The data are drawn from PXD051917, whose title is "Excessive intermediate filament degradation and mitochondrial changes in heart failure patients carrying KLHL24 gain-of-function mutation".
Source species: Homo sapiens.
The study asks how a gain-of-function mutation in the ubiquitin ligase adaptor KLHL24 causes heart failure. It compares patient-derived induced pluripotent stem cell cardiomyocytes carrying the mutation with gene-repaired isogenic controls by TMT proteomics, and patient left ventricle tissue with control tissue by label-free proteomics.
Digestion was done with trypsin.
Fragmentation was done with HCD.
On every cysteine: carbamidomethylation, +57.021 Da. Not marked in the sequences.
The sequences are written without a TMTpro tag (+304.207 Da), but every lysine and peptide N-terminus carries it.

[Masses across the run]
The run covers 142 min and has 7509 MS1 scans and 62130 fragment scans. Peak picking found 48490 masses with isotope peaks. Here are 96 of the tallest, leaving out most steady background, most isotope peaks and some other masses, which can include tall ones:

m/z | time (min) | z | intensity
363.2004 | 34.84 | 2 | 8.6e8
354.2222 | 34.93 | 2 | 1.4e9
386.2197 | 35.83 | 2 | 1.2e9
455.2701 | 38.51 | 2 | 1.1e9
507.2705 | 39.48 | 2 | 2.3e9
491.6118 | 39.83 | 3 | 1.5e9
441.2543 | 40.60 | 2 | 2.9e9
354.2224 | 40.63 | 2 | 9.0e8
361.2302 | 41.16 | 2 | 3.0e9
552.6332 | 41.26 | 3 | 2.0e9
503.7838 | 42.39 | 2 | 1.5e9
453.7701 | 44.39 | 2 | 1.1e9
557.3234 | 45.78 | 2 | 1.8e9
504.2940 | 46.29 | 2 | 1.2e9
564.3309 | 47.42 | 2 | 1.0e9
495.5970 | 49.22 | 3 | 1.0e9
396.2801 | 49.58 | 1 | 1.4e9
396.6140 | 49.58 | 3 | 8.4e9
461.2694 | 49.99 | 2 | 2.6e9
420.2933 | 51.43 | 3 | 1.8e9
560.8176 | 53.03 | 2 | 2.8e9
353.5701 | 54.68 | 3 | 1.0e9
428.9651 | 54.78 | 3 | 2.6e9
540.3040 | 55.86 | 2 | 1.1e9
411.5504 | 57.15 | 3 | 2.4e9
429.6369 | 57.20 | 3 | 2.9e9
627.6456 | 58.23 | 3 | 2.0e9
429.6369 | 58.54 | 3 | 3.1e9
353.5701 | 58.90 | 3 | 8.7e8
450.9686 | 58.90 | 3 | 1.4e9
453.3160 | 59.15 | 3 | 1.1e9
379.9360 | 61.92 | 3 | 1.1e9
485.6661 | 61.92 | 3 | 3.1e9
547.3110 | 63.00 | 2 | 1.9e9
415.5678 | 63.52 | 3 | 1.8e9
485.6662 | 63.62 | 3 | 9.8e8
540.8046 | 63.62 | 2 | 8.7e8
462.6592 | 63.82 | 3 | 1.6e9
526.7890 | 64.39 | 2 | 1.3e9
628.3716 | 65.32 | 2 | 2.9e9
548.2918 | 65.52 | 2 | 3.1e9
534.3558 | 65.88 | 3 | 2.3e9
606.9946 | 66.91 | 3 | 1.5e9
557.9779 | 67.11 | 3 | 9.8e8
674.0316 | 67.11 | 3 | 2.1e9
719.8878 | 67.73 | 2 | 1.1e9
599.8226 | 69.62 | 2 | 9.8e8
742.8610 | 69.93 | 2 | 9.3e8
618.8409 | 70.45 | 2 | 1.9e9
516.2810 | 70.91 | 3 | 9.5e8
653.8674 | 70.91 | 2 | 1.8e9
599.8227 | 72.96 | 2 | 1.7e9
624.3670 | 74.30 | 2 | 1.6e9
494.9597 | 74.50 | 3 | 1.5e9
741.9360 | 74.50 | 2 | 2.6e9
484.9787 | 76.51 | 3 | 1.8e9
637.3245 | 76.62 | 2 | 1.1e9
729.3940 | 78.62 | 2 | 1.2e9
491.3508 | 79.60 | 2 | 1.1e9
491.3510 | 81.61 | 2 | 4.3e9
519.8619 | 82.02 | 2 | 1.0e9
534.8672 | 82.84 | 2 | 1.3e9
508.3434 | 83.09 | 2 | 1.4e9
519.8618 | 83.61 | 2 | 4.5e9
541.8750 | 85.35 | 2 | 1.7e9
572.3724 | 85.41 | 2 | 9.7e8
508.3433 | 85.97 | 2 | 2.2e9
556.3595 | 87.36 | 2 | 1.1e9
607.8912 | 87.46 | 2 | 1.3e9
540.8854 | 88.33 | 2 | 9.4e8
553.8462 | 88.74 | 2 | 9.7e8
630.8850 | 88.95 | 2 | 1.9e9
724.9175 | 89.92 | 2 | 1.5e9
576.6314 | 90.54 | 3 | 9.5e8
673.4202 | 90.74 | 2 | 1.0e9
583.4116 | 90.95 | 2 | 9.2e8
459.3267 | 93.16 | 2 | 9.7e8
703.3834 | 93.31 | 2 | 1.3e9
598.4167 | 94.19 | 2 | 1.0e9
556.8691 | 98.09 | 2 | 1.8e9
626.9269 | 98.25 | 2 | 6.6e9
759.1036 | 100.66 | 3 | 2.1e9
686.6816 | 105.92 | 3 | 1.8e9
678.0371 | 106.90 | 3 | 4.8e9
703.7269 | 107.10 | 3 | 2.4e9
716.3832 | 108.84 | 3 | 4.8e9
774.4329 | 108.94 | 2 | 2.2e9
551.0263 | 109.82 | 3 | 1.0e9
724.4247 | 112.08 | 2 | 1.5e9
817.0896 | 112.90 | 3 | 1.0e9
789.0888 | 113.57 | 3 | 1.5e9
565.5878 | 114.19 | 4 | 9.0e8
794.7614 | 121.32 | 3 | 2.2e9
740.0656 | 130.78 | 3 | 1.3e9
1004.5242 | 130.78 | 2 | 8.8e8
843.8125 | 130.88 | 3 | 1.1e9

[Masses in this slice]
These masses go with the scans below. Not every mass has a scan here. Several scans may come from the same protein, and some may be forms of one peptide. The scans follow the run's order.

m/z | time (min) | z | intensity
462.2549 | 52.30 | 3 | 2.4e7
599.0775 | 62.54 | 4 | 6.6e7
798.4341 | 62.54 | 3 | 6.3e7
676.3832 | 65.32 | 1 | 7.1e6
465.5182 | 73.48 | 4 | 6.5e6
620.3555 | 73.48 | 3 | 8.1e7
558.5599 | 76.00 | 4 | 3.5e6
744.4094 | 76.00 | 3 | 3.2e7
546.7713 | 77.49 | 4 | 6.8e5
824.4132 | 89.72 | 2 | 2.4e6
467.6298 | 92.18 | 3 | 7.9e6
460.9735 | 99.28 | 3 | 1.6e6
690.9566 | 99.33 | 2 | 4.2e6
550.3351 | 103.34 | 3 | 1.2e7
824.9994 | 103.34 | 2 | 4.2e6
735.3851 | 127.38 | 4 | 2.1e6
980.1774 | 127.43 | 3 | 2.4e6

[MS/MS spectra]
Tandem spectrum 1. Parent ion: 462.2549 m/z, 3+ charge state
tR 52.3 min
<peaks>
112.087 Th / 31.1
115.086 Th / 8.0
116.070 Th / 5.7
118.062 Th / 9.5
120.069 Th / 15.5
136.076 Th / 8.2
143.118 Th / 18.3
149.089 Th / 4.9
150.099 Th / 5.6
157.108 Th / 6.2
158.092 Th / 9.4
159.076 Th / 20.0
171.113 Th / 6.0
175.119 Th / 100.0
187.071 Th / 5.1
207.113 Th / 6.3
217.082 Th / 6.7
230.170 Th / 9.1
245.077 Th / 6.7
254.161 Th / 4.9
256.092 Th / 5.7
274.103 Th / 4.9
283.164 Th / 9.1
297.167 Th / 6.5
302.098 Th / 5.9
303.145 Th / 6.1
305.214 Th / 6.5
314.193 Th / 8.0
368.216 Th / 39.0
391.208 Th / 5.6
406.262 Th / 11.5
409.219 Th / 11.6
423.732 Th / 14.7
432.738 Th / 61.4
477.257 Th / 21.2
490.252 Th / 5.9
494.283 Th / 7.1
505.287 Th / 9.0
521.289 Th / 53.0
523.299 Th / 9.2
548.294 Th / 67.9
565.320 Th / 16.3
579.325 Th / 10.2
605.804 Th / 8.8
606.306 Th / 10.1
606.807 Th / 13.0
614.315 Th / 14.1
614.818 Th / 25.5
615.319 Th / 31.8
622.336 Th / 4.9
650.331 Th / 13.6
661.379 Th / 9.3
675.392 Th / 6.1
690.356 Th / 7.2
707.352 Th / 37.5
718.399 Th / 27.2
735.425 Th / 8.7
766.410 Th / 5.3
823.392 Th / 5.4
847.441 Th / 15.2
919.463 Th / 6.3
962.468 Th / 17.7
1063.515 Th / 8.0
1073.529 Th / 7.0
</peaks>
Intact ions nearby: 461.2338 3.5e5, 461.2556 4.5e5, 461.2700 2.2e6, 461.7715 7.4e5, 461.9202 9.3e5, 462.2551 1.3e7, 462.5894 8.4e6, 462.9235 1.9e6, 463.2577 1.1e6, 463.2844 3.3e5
Ion assignments: none made
Candidate: no confident match

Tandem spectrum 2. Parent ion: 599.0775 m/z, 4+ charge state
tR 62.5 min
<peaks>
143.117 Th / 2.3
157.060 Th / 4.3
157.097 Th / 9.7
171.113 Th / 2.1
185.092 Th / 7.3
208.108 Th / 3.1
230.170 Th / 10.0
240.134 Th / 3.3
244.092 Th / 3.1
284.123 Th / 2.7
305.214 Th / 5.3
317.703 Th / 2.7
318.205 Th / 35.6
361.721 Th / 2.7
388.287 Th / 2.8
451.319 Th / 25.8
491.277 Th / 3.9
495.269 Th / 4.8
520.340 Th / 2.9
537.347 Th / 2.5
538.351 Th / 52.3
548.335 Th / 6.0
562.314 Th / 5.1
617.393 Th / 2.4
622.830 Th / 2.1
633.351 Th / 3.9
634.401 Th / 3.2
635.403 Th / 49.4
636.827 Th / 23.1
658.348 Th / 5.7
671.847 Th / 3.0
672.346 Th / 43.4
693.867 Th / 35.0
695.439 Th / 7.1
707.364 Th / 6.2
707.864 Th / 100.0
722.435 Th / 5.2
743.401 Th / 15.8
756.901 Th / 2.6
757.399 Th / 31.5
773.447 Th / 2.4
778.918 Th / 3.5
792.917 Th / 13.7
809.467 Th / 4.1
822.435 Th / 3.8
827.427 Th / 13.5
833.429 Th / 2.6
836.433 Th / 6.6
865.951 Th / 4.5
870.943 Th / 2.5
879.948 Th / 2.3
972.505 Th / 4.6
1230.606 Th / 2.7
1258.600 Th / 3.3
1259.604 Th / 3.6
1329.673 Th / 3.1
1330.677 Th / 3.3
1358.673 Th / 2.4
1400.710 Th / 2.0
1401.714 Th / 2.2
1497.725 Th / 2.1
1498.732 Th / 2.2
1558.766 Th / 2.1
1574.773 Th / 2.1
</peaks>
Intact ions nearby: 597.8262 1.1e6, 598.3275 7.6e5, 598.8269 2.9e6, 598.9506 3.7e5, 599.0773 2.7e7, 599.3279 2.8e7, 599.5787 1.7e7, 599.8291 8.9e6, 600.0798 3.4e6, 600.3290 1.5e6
Ion assignments: y1 +K (451.319); y2 +S (538.351); y3 +P (635.403); y3++ (318.205); y4 +S (722.435); y4++ (361.721); y5 +S (809.467); b2 +GE (491.277); b3 +A (562.314); b4 +A (633.351); b6 +AE (833.429); b7++ +R (495.269); b10++ +PGE (636.827); b11++ +A (672.346); b12++ +A (707.864); b13++ +V (757.399); b14++ +A (792.917); b15++ +S (836.433); b16++ +S (879.948); y2-H2O (520.340); y3-H2O (617.393); b7-NH3 (972.505); b15-H2O++ (827.427); b16-H2O++ (870.943); int AV-CO (143.117); int SP-CO (157.097); int AV (171.113); int SP (185.092); int PGE (284.123); whole tag (305.214)
Candidate: GEAAAERPGEAAVASSPSK
Confidence: 99%
Protein: Myristoylated alanine-rich C-kinase substrate (MARCKS, P29966)

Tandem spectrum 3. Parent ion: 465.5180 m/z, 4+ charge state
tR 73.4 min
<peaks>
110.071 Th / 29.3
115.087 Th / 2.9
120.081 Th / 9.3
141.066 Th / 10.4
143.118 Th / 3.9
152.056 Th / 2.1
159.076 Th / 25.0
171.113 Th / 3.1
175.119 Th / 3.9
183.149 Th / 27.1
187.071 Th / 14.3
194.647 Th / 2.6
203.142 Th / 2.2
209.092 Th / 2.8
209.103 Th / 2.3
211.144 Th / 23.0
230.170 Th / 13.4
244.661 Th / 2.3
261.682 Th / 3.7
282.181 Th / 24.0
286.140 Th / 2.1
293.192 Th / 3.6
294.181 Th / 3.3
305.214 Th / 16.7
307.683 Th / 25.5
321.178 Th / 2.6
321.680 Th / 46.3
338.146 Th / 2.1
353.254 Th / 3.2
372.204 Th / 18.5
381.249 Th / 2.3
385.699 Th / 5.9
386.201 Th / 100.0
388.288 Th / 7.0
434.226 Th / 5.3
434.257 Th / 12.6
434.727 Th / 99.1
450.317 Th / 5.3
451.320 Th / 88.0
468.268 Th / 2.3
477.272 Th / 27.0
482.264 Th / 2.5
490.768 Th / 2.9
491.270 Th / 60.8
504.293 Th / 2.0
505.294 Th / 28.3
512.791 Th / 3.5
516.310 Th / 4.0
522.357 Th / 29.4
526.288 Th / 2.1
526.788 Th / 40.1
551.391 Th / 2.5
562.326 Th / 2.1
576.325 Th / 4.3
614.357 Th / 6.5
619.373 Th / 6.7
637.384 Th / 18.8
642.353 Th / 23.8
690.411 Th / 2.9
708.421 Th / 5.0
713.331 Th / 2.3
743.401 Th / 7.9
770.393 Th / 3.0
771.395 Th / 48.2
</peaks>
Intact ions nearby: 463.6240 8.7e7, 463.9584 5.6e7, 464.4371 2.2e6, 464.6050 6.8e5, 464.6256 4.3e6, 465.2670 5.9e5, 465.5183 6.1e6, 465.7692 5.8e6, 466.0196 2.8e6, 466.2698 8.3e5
Ion assignments: y1 +K (451.320); y2 +A (522.357); y2++ (261.682); y3 +D (637.384); y4 +A (708.421); b1 +E (434.257); b2 +A (505.294); b3 +H (642.353); b3++ (321.680); b4 +E (771.395); b4++ (386.201); b5++ +P (434.727); b6++ +L (491.270); b7++ +A (526.788); b8++ +V (576.325); y3-H2O (619.373); y4-H2O (690.411); b6-H2O++ (482.264); a3 (614.357); a4 (743.401); int AV-CO (143.118); int AD-CO (159.076); int AV (171.113); int PL-CO (183.149); int AD (187.071); int AH (209.103); int PL (211.144); int PLA (282.181); int VAD (286.140); int AHE (338.146); int PLAV (381.249); imm(H) (110.071); whole tag (305.214)
Candidate: EAHEPLAVADAK
Confidence: 99%
Protein: Nucleolar protein 58 (NOP58, Q9Y2X3)

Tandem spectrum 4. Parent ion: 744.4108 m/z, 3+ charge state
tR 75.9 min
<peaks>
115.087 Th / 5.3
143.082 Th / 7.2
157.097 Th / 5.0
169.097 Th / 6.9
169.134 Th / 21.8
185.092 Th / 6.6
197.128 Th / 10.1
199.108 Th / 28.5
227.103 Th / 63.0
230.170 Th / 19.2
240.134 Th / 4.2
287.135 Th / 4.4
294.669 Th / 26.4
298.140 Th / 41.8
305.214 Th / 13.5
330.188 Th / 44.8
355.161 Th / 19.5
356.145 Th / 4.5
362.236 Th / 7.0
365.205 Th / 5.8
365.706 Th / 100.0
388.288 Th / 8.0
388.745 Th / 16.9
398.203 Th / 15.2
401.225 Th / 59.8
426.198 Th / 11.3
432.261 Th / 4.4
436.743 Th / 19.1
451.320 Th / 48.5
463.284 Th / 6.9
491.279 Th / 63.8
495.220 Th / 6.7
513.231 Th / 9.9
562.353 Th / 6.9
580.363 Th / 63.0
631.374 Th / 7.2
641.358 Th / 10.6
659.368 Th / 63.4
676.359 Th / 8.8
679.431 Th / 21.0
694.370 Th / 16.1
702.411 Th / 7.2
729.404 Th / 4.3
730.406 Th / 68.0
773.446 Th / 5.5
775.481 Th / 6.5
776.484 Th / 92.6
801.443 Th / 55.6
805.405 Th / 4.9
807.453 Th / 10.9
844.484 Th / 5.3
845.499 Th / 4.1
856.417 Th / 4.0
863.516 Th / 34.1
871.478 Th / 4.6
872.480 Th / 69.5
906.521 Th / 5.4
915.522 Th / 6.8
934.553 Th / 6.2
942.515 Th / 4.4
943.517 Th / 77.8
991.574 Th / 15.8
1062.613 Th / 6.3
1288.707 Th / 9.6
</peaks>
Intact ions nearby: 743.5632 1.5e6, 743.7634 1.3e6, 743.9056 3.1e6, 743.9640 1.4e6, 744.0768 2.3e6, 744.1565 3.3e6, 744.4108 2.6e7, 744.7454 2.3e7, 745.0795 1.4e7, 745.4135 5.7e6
Ion assignments: y1 +K (451.320); y2 +E (580.363); y3 +V (679.431); y4 +P (776.484); y4++ (388.745); y5 +S (863.516); y5++ (432.261); y6 +A (934.553); y7 +G (991.574); y8 +A (1062.613); y10 +PE (1288.707); b1 +G (362.236); b2 +E (491.279); b4 +PA (659.368); b5 +A (730.406); b6 +A (801.443); b7 +A (872.480); b8 +A (943.517); y2-H2O (562.353); y5-H2O (845.499); b4-H2O (641.358); a2 (463.284); a4 (631.374); a5 (702.411); a6 (773.446); a7 (844.484); a8 (915.522); int AA-CO (115.087); int AA (143.082); int SP-CO (157.097); int PA (169.097); int PV-CO (169.134); int SP (185.092); int PV (197.128); int EP-CO (199.108); int EP (227.103); int PAA (240.134); int AGAS (287.135); int EPA (298.140); int PEAG (355.161); int PEAGA (426.198); int PEAGAS (513.231); whole tag (305.214)
Candidate: GEPAAAAAPEAGASPVEK
Confidence: 99%
Protein: Myristoylated alanine-rich C-kinase substrate (MARCKS, P29966)

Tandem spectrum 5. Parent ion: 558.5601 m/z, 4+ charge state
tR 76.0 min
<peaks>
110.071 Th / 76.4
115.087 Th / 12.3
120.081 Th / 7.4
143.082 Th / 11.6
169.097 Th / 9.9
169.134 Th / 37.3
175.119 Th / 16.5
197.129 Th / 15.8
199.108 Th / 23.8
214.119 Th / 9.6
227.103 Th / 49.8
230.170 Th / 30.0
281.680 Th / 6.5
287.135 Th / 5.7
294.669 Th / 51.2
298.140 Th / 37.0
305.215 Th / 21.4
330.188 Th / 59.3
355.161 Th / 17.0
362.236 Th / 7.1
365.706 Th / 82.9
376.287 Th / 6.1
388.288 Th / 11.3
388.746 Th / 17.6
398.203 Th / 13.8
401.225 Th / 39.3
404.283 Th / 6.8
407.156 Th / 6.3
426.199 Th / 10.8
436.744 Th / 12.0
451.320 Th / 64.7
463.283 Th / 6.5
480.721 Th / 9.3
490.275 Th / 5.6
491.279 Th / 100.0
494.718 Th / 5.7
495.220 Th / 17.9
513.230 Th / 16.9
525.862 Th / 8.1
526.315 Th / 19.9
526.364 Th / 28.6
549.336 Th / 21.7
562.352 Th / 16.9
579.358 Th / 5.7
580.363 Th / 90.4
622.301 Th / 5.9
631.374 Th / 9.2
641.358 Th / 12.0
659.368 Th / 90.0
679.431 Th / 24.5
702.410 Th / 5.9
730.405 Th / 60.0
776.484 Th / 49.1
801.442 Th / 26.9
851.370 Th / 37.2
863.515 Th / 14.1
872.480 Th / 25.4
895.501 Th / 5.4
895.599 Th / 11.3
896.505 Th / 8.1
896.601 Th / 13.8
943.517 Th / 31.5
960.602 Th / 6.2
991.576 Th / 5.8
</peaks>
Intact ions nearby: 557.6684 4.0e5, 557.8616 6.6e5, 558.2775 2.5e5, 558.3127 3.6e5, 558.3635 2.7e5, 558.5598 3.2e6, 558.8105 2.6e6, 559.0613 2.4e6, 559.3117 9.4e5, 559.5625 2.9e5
The same neutral mass as scan 4, in a different charge state and at about the same time. Recurring here: that scan's b8, y1, y2, y3, y4, y4++, y5 and y7.
Ion assignments: y1 +K (451.320); y2 +E (580.363); y3 +V (679.431); y4 +P (776.484); y4++ (388.746); y5 +S (863.515); y7 +GA (991.576); b1 +G (362.236); b2 +E (491.279); b4 +PA (659.368); b5 +A (730.405); b6 +A (801.442); b7 +A (872.480); b8 +A (943.517); y2-H2O (562.352); y2-H2O++ (281.680); b4-H2O (641.358); a2 (463.283); a4 (631.374); a5 (702.410); int AA-CO (115.087); int AA (143.082); int PA (169.097); int PV-CO (169.134); int PV (197.129); int EP-CO (199.108); int AAA (214.119); int EP (227.103); int AGAS (287.135); int EPA (298.140); int PEAG (355.161); int PEAGA (426.199); int PEAGAS (513.230); whole tag (305.215)
Candidate: GEPAAAAAPEAGASPVEK
Confidence: 99%
Protein: Myristoylated alanine-rich C-kinase substrate (MARCKS, P29966)

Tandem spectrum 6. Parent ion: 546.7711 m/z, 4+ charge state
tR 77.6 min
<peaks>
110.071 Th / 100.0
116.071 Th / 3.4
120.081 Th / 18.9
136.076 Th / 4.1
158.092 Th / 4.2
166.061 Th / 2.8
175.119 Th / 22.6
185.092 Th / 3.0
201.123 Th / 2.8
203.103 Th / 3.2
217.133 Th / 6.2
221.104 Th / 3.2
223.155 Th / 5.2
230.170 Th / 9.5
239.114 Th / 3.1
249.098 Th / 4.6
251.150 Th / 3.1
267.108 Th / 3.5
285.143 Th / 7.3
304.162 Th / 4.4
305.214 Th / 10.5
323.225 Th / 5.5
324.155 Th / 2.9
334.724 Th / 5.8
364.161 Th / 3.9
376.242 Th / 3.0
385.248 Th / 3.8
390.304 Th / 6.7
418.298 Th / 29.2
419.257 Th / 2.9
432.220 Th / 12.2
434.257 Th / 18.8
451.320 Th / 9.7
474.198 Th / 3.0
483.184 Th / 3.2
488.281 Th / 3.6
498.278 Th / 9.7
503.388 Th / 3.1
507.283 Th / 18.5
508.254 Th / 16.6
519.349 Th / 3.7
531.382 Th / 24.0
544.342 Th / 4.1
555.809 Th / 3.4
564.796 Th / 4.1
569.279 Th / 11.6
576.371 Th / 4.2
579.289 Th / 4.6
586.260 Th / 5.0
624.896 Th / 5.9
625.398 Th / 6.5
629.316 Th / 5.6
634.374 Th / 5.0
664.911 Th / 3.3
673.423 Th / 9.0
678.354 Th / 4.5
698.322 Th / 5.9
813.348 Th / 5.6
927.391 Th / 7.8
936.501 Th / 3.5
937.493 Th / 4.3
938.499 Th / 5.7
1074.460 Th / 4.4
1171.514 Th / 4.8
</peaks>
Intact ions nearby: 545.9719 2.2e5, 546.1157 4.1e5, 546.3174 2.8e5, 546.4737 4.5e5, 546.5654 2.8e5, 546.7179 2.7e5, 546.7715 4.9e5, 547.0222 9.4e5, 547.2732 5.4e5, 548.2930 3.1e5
Ion assignments: y1 +R (175.119); y2 +E (304.162); y3 +Q (432.220); y4 +H (569.279); y4++ (285.143); y5 +E (698.322); y6 +D (813.348); y7 +N (927.391); y8 +F (1074.460); y9 +P (1171.514); y9++ (586.260); b1 +L (418.298); b2 +I (531.382); b3++ +H (334.724); b4++ +T (385.248); b6++ +ED (507.283); b7++ +P (555.809); y1-NH3 (158.092); b4-H2O++ (376.242); b6-H2O++ (498.278); a1 (390.304); a2 (503.388); int HT-H2O (221.104); int IH-CO (223.155); int HT (239.114); int EH-H2O (249.098); int IH (251.150); int EH (267.108); int DPFN (474.198); int HTED (483.184); imm(H) (110.071); imm(F) (120.081); whole tag (305.214)
Candidate: LIHTEDPFNDEHQER
Confidence: 99%
Protein: Ubinuclein-2 (UBN2, Q6ZU65)

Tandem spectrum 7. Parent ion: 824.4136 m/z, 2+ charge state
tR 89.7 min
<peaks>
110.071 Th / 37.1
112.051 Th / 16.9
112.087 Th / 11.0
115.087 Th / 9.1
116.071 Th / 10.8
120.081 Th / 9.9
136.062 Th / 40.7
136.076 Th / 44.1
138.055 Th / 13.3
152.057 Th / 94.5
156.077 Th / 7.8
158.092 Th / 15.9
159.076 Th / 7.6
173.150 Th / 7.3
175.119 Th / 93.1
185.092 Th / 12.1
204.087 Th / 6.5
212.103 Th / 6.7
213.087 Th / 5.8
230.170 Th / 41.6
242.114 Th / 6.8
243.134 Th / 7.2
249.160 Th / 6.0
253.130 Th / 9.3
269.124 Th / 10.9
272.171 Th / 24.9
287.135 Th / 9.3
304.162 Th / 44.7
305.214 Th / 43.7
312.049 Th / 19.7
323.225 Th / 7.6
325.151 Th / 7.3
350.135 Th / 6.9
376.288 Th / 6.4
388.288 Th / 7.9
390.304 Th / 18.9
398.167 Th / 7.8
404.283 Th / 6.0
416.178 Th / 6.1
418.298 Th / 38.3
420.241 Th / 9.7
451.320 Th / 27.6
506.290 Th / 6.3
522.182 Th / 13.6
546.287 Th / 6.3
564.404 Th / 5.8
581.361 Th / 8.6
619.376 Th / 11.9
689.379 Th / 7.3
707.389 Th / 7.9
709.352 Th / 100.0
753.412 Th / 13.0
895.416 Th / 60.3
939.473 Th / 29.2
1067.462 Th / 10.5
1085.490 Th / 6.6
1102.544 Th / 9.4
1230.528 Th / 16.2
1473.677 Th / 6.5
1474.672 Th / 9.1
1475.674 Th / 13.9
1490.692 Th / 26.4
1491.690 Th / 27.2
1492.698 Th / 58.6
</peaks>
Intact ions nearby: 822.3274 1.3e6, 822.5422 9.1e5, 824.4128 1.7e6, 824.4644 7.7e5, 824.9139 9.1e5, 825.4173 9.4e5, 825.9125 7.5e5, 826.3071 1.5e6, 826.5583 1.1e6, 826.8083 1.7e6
Ion assignments: y1 +R (175.119); y2 +E (304.162); y4 +LE (546.287); y5 +Y (709.352); y7 +AD (895.416); y9 +GD (1067.462); y10 +Y (1230.528); b1 +L (418.298); b2 +Y (581.361); b4 +GD (753.412); b6 +AD (939.473); b7 +Y (1102.544); y1-NH3 (158.092); y2-NH3 (287.135); y3-NH3 (416.178); a1 (390.304); int LE (243.134); int ADY (350.135); imm(R-NH3) (112.087); imm(Y) (136.076); whole tag (305.214)
Candidate: LYGDADYLEER
Confidence: 99%
Protein: CTP synthase 1 (CTPS1, P17812)

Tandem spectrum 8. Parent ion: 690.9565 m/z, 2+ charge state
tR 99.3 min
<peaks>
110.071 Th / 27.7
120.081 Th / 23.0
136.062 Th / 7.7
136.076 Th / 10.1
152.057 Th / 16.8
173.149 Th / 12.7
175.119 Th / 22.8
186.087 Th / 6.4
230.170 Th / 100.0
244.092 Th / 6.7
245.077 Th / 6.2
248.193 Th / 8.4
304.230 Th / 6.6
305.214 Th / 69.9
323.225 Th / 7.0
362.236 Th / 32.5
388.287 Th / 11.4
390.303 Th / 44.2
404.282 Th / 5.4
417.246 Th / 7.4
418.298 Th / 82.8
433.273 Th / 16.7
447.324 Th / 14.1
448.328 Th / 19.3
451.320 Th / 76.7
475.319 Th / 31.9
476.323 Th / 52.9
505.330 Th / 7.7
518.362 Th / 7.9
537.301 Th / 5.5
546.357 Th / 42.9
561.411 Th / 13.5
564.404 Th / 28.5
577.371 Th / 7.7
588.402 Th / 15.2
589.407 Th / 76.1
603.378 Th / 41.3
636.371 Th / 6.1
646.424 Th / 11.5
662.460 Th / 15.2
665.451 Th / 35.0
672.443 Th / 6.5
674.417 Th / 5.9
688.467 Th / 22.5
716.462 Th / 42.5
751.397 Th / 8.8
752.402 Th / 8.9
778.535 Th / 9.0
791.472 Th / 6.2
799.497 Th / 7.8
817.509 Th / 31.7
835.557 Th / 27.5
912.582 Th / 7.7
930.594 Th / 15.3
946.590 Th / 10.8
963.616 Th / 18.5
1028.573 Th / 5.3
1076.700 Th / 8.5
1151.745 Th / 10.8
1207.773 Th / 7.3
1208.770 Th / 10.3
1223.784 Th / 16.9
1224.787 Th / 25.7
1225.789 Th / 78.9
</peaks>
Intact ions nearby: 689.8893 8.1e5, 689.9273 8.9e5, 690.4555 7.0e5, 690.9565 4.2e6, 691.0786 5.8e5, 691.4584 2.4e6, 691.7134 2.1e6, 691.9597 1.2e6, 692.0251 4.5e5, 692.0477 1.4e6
Ion assignments: y1 +K (451.320); y2 +L (564.404); y3 +T (665.451); y4 +L (778.535); y5 +G (835.557); y6 +Q (963.616); b1 +L (418.298); b2 +Q (546.357); b3 +G (603.378); b4 +L (716.462); b5 +T (817.509); b6 +L (930.594); y6-NH3 (946.590); b5-H2O (799.497); b6-H2O (912.582); a1 (390.303); a2 (518.362); a4 (688.467); whole tag (305.214)
Candidate: LQGLTLK
Confidence: 99%
Protein: Glutamate receptor ionotropic, delta-1 (GRID1, Q9ULK0)

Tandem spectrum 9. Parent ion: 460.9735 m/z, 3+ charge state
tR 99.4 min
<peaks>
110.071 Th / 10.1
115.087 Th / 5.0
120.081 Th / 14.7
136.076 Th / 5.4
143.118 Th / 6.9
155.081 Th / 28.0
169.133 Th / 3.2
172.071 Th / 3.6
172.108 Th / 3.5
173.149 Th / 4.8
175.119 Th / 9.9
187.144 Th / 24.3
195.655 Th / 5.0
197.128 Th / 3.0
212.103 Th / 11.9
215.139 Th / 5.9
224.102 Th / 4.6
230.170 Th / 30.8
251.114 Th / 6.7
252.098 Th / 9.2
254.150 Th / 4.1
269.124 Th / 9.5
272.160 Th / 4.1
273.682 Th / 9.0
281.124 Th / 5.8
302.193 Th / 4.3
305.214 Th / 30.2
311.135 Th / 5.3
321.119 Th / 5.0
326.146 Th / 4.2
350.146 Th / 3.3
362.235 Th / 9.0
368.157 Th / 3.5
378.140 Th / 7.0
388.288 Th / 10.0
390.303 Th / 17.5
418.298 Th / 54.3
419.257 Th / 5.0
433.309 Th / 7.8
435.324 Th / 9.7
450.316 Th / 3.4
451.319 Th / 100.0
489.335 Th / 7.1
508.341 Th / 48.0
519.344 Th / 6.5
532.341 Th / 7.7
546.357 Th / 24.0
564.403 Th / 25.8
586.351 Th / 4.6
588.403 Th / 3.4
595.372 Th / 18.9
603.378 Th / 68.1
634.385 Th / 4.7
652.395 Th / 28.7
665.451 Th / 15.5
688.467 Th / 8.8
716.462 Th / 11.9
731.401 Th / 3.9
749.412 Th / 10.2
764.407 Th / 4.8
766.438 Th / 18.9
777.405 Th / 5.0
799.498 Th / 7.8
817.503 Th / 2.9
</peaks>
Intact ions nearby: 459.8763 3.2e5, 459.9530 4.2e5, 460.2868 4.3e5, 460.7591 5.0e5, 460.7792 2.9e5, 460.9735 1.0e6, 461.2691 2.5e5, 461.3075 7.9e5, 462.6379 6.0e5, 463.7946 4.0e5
The same neutral mass as scan 8, in a different charge state and at about the same time. Recurring here: scan 8's b1, b2, b3, b4, b5, y1, y2 and y3.
Ion assignments: y1 +K (451.319); y2 +L (564.403); y3 +T (665.451); b1 +L (418.298); b2 +Q (546.357); b3 +G (603.378); b4 +L (716.462); b5 +T (817.503); y1-H2O (433.309); b3-NH3 (586.351); b5-H2O (799.498); a1 (390.303); a4 (688.467); int GLT-H2O (254.150); int GLT (272.160); whole tag (305.214)
Candidate: LQGLTLK
Confidence: 99%
Protein: Glutamate receptor ionotropic, delta-1 (GRID1, Q9ULK0)

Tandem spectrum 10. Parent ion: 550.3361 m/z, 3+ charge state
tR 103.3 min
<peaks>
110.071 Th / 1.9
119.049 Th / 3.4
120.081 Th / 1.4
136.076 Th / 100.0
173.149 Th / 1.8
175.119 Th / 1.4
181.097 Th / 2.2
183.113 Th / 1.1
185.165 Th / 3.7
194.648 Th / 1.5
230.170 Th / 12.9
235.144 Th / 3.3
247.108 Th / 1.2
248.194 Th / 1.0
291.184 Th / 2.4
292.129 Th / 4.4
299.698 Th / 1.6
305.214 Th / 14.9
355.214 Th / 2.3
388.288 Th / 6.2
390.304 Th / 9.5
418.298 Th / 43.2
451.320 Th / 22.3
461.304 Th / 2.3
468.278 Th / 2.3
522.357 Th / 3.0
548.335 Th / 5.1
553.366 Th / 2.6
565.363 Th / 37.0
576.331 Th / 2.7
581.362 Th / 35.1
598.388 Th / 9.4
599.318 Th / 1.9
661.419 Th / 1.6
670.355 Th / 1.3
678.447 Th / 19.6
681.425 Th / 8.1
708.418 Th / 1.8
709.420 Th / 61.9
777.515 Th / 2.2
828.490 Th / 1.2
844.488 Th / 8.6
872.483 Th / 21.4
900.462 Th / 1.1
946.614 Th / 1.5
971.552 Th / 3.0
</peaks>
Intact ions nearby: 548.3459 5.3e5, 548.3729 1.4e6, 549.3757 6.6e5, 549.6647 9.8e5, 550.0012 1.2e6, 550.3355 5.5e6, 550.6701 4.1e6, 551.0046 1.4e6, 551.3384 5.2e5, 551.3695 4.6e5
Ion assignments: y1 +K (451.320); y2 +N (565.363); y3 +I (678.447); y4 +V (777.515); b1 +I (418.298); b2 +Y (581.362); b3 +Q (709.420); b4 +Y (872.483); b5 +V (971.552); y2-NH3 (548.335); y3-NH3 (661.419); a1 (390.304); a2 (553.366); a3 (681.425); a4 (844.488); int YQ (292.129); imm(Y) (136.076); whole tag (305.214)
Candidate: IYQYVINK
Confidence: 99%
Protein: CTP synthase 1 (CTPS1, P17812)

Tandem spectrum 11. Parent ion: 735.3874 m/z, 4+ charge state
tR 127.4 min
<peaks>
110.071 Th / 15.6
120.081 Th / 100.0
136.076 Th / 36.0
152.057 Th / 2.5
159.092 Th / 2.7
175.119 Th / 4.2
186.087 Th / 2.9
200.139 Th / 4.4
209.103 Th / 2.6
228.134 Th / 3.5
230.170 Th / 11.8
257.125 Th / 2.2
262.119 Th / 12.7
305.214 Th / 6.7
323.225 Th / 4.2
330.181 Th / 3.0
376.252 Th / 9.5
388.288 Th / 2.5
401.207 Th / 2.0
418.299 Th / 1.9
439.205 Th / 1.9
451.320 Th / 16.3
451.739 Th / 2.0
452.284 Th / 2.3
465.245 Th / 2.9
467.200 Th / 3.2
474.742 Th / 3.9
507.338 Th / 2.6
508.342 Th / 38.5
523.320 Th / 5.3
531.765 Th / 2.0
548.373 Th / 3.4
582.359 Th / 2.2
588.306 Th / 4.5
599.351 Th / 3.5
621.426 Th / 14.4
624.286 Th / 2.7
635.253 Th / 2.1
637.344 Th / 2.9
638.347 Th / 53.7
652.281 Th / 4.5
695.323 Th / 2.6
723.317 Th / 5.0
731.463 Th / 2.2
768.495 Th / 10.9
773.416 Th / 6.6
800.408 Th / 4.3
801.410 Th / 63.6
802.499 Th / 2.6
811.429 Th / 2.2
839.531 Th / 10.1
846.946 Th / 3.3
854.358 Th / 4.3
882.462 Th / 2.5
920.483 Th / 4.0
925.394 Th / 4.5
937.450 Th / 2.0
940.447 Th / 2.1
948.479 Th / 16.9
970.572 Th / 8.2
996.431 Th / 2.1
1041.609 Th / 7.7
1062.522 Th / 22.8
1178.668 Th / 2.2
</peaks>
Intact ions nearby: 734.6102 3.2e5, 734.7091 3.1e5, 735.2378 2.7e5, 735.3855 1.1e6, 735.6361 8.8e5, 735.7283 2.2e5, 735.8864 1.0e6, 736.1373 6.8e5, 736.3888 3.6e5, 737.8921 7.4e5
Ion assignments: y1 +K (451.320); y2 +G (508.342); y3 +L (621.426); y4 +F (768.495); y5 +A (839.531); y6 +M (970.572); y7 +A (1041.609); y8 +H (1178.668); y13++ (811.429); y14++ +A (846.946); y15++ +A (882.462); b1 +A (376.252); b2 +F (523.320); b3 +D (638.347); b4 +Y (801.410); b5 +F (948.479); b6 +N (1062.522); b15-H2O++ (940.447); a4 (773.416); a5 (920.483); int AN (186.087); int NL-CO (200.139); int HA (209.103); int NL (228.134); int AAN (257.125); int FN (262.119); imm(H) (110.071); imm(F) (120.081); imm(Y) (136.076); whole tag (305.214)
Candidate: AFDYFNLAANAGNSHAMAFLGK
Confidence: 99%
Protein: Protein sel-1 homolog 1 (SEL1L, Q9UBV2)

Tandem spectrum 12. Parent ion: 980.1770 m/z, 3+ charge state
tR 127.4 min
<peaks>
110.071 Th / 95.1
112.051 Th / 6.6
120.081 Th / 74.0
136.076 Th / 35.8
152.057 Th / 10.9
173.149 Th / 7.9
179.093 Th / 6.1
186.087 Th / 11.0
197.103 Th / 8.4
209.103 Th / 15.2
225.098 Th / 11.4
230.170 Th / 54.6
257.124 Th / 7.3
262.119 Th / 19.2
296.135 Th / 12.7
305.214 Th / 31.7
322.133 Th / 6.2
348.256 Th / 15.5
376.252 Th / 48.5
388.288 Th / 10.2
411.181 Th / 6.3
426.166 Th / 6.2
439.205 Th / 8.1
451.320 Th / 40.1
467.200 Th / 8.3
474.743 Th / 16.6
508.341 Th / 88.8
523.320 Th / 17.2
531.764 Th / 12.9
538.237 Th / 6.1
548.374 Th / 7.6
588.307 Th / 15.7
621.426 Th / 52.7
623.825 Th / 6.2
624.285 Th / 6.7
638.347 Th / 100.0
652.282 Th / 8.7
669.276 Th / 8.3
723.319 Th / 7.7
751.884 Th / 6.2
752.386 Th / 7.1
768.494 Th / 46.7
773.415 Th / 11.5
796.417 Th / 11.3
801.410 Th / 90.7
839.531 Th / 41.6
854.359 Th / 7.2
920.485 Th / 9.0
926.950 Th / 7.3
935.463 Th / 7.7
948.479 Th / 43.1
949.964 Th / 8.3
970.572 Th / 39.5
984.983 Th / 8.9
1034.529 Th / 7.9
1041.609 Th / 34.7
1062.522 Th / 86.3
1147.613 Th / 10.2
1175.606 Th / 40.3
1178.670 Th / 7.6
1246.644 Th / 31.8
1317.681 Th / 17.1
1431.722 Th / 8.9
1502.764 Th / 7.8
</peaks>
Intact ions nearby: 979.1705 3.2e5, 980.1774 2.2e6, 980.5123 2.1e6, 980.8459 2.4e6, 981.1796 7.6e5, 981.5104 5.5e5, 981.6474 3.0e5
Same neutral mass as scan 11, at another charge and at about the same time. The peaks in common include that scan's y1, y2, y3, y4, y5, y6, y7 and y8.
Ion assignments: y1 +K (451.320); y2 +G (508.341); y3 +L (621.426); y4 +F (768.494); y5 +A (839.531); y6 +M (970.572); y7 +A (1041.609); y8 +H (1178.670); b1 +A (376.252); b2 +F (523.320); b3 +D (638.347); b4 +Y (801.410); b5 +F (948.479); b6 +N (1062.522); b7 +L (1175.606); b8 +A (1246.644); b9 +A (1317.681); b10 +N (1431.722); b11 +A (1502.764); b16++ (984.983); a1 (348.256); a4 (773.415); a5 (920.485); a6 (1034.529); a7 (1147.613); int AN (186.087); int SH-CO (197.103); int HA (209.103); int SH (225.098); int AAN (257.124); int FN (262.119); int SHA (296.135); int HAMA (411.181); int FDY (426.166); imm(H) (110.071); imm(F) (120.081); imm(Y) (136.076); whole tag (305.214)
Candidate: AFDYFNLAANAGNSHAMAFLGK
Confidence: 99%
Protein: Protein sel-1 homolog 1 (SEL1L, Q9UBV2)

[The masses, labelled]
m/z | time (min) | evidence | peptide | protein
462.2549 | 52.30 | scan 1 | unlabelled | -
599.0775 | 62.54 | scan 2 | GEAAAERPGEAAVASSPSK | MARCKS
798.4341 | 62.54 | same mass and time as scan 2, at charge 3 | GEAAAERPGEAAVASSPSK | MARCKS
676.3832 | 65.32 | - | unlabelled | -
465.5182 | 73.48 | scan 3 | EAHEPLAVADAK | NOP58
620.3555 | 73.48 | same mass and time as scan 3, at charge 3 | EAHEPLAVADAK | NOP58
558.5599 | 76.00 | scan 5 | GEPAAAAAPEAGASPVEK | MARCKS
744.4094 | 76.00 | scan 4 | GEPAAAAAPEAGASPVEK | MARCKS
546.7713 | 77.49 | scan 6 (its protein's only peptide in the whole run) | LIHTEDPFNDEHQER | UBN2 (rests on one peptide)
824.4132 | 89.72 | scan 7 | LYGDADYLEER | CTPS1
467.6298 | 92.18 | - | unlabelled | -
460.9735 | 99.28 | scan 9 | LQGLTLK | GRID1
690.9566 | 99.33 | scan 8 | LQGLTLK | GRID1
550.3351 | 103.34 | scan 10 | IYQYVINK | CTPS1
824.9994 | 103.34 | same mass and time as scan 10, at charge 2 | IYQYVINK | CTPS1
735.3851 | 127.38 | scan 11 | AFDYFNLAANAGNSHAMAFLGK | SEL1L
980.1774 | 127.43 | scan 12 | AFDYFNLAANAGNSHAMAFLGK | SEL1L

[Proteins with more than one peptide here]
- Scans 2, 4 and 5: 2 peptides of Myristoylated alanine-rich C-kinase substrate (MARCKS, P29966). These scans cover residues 12-30 and 88-105 of its 332 residues.
- Scans 7 and 10: 2 peptides of CTP synthase 1 (CTPS1, P17812). These scans cover residues 93-100 and 467-477 of its 591 residues.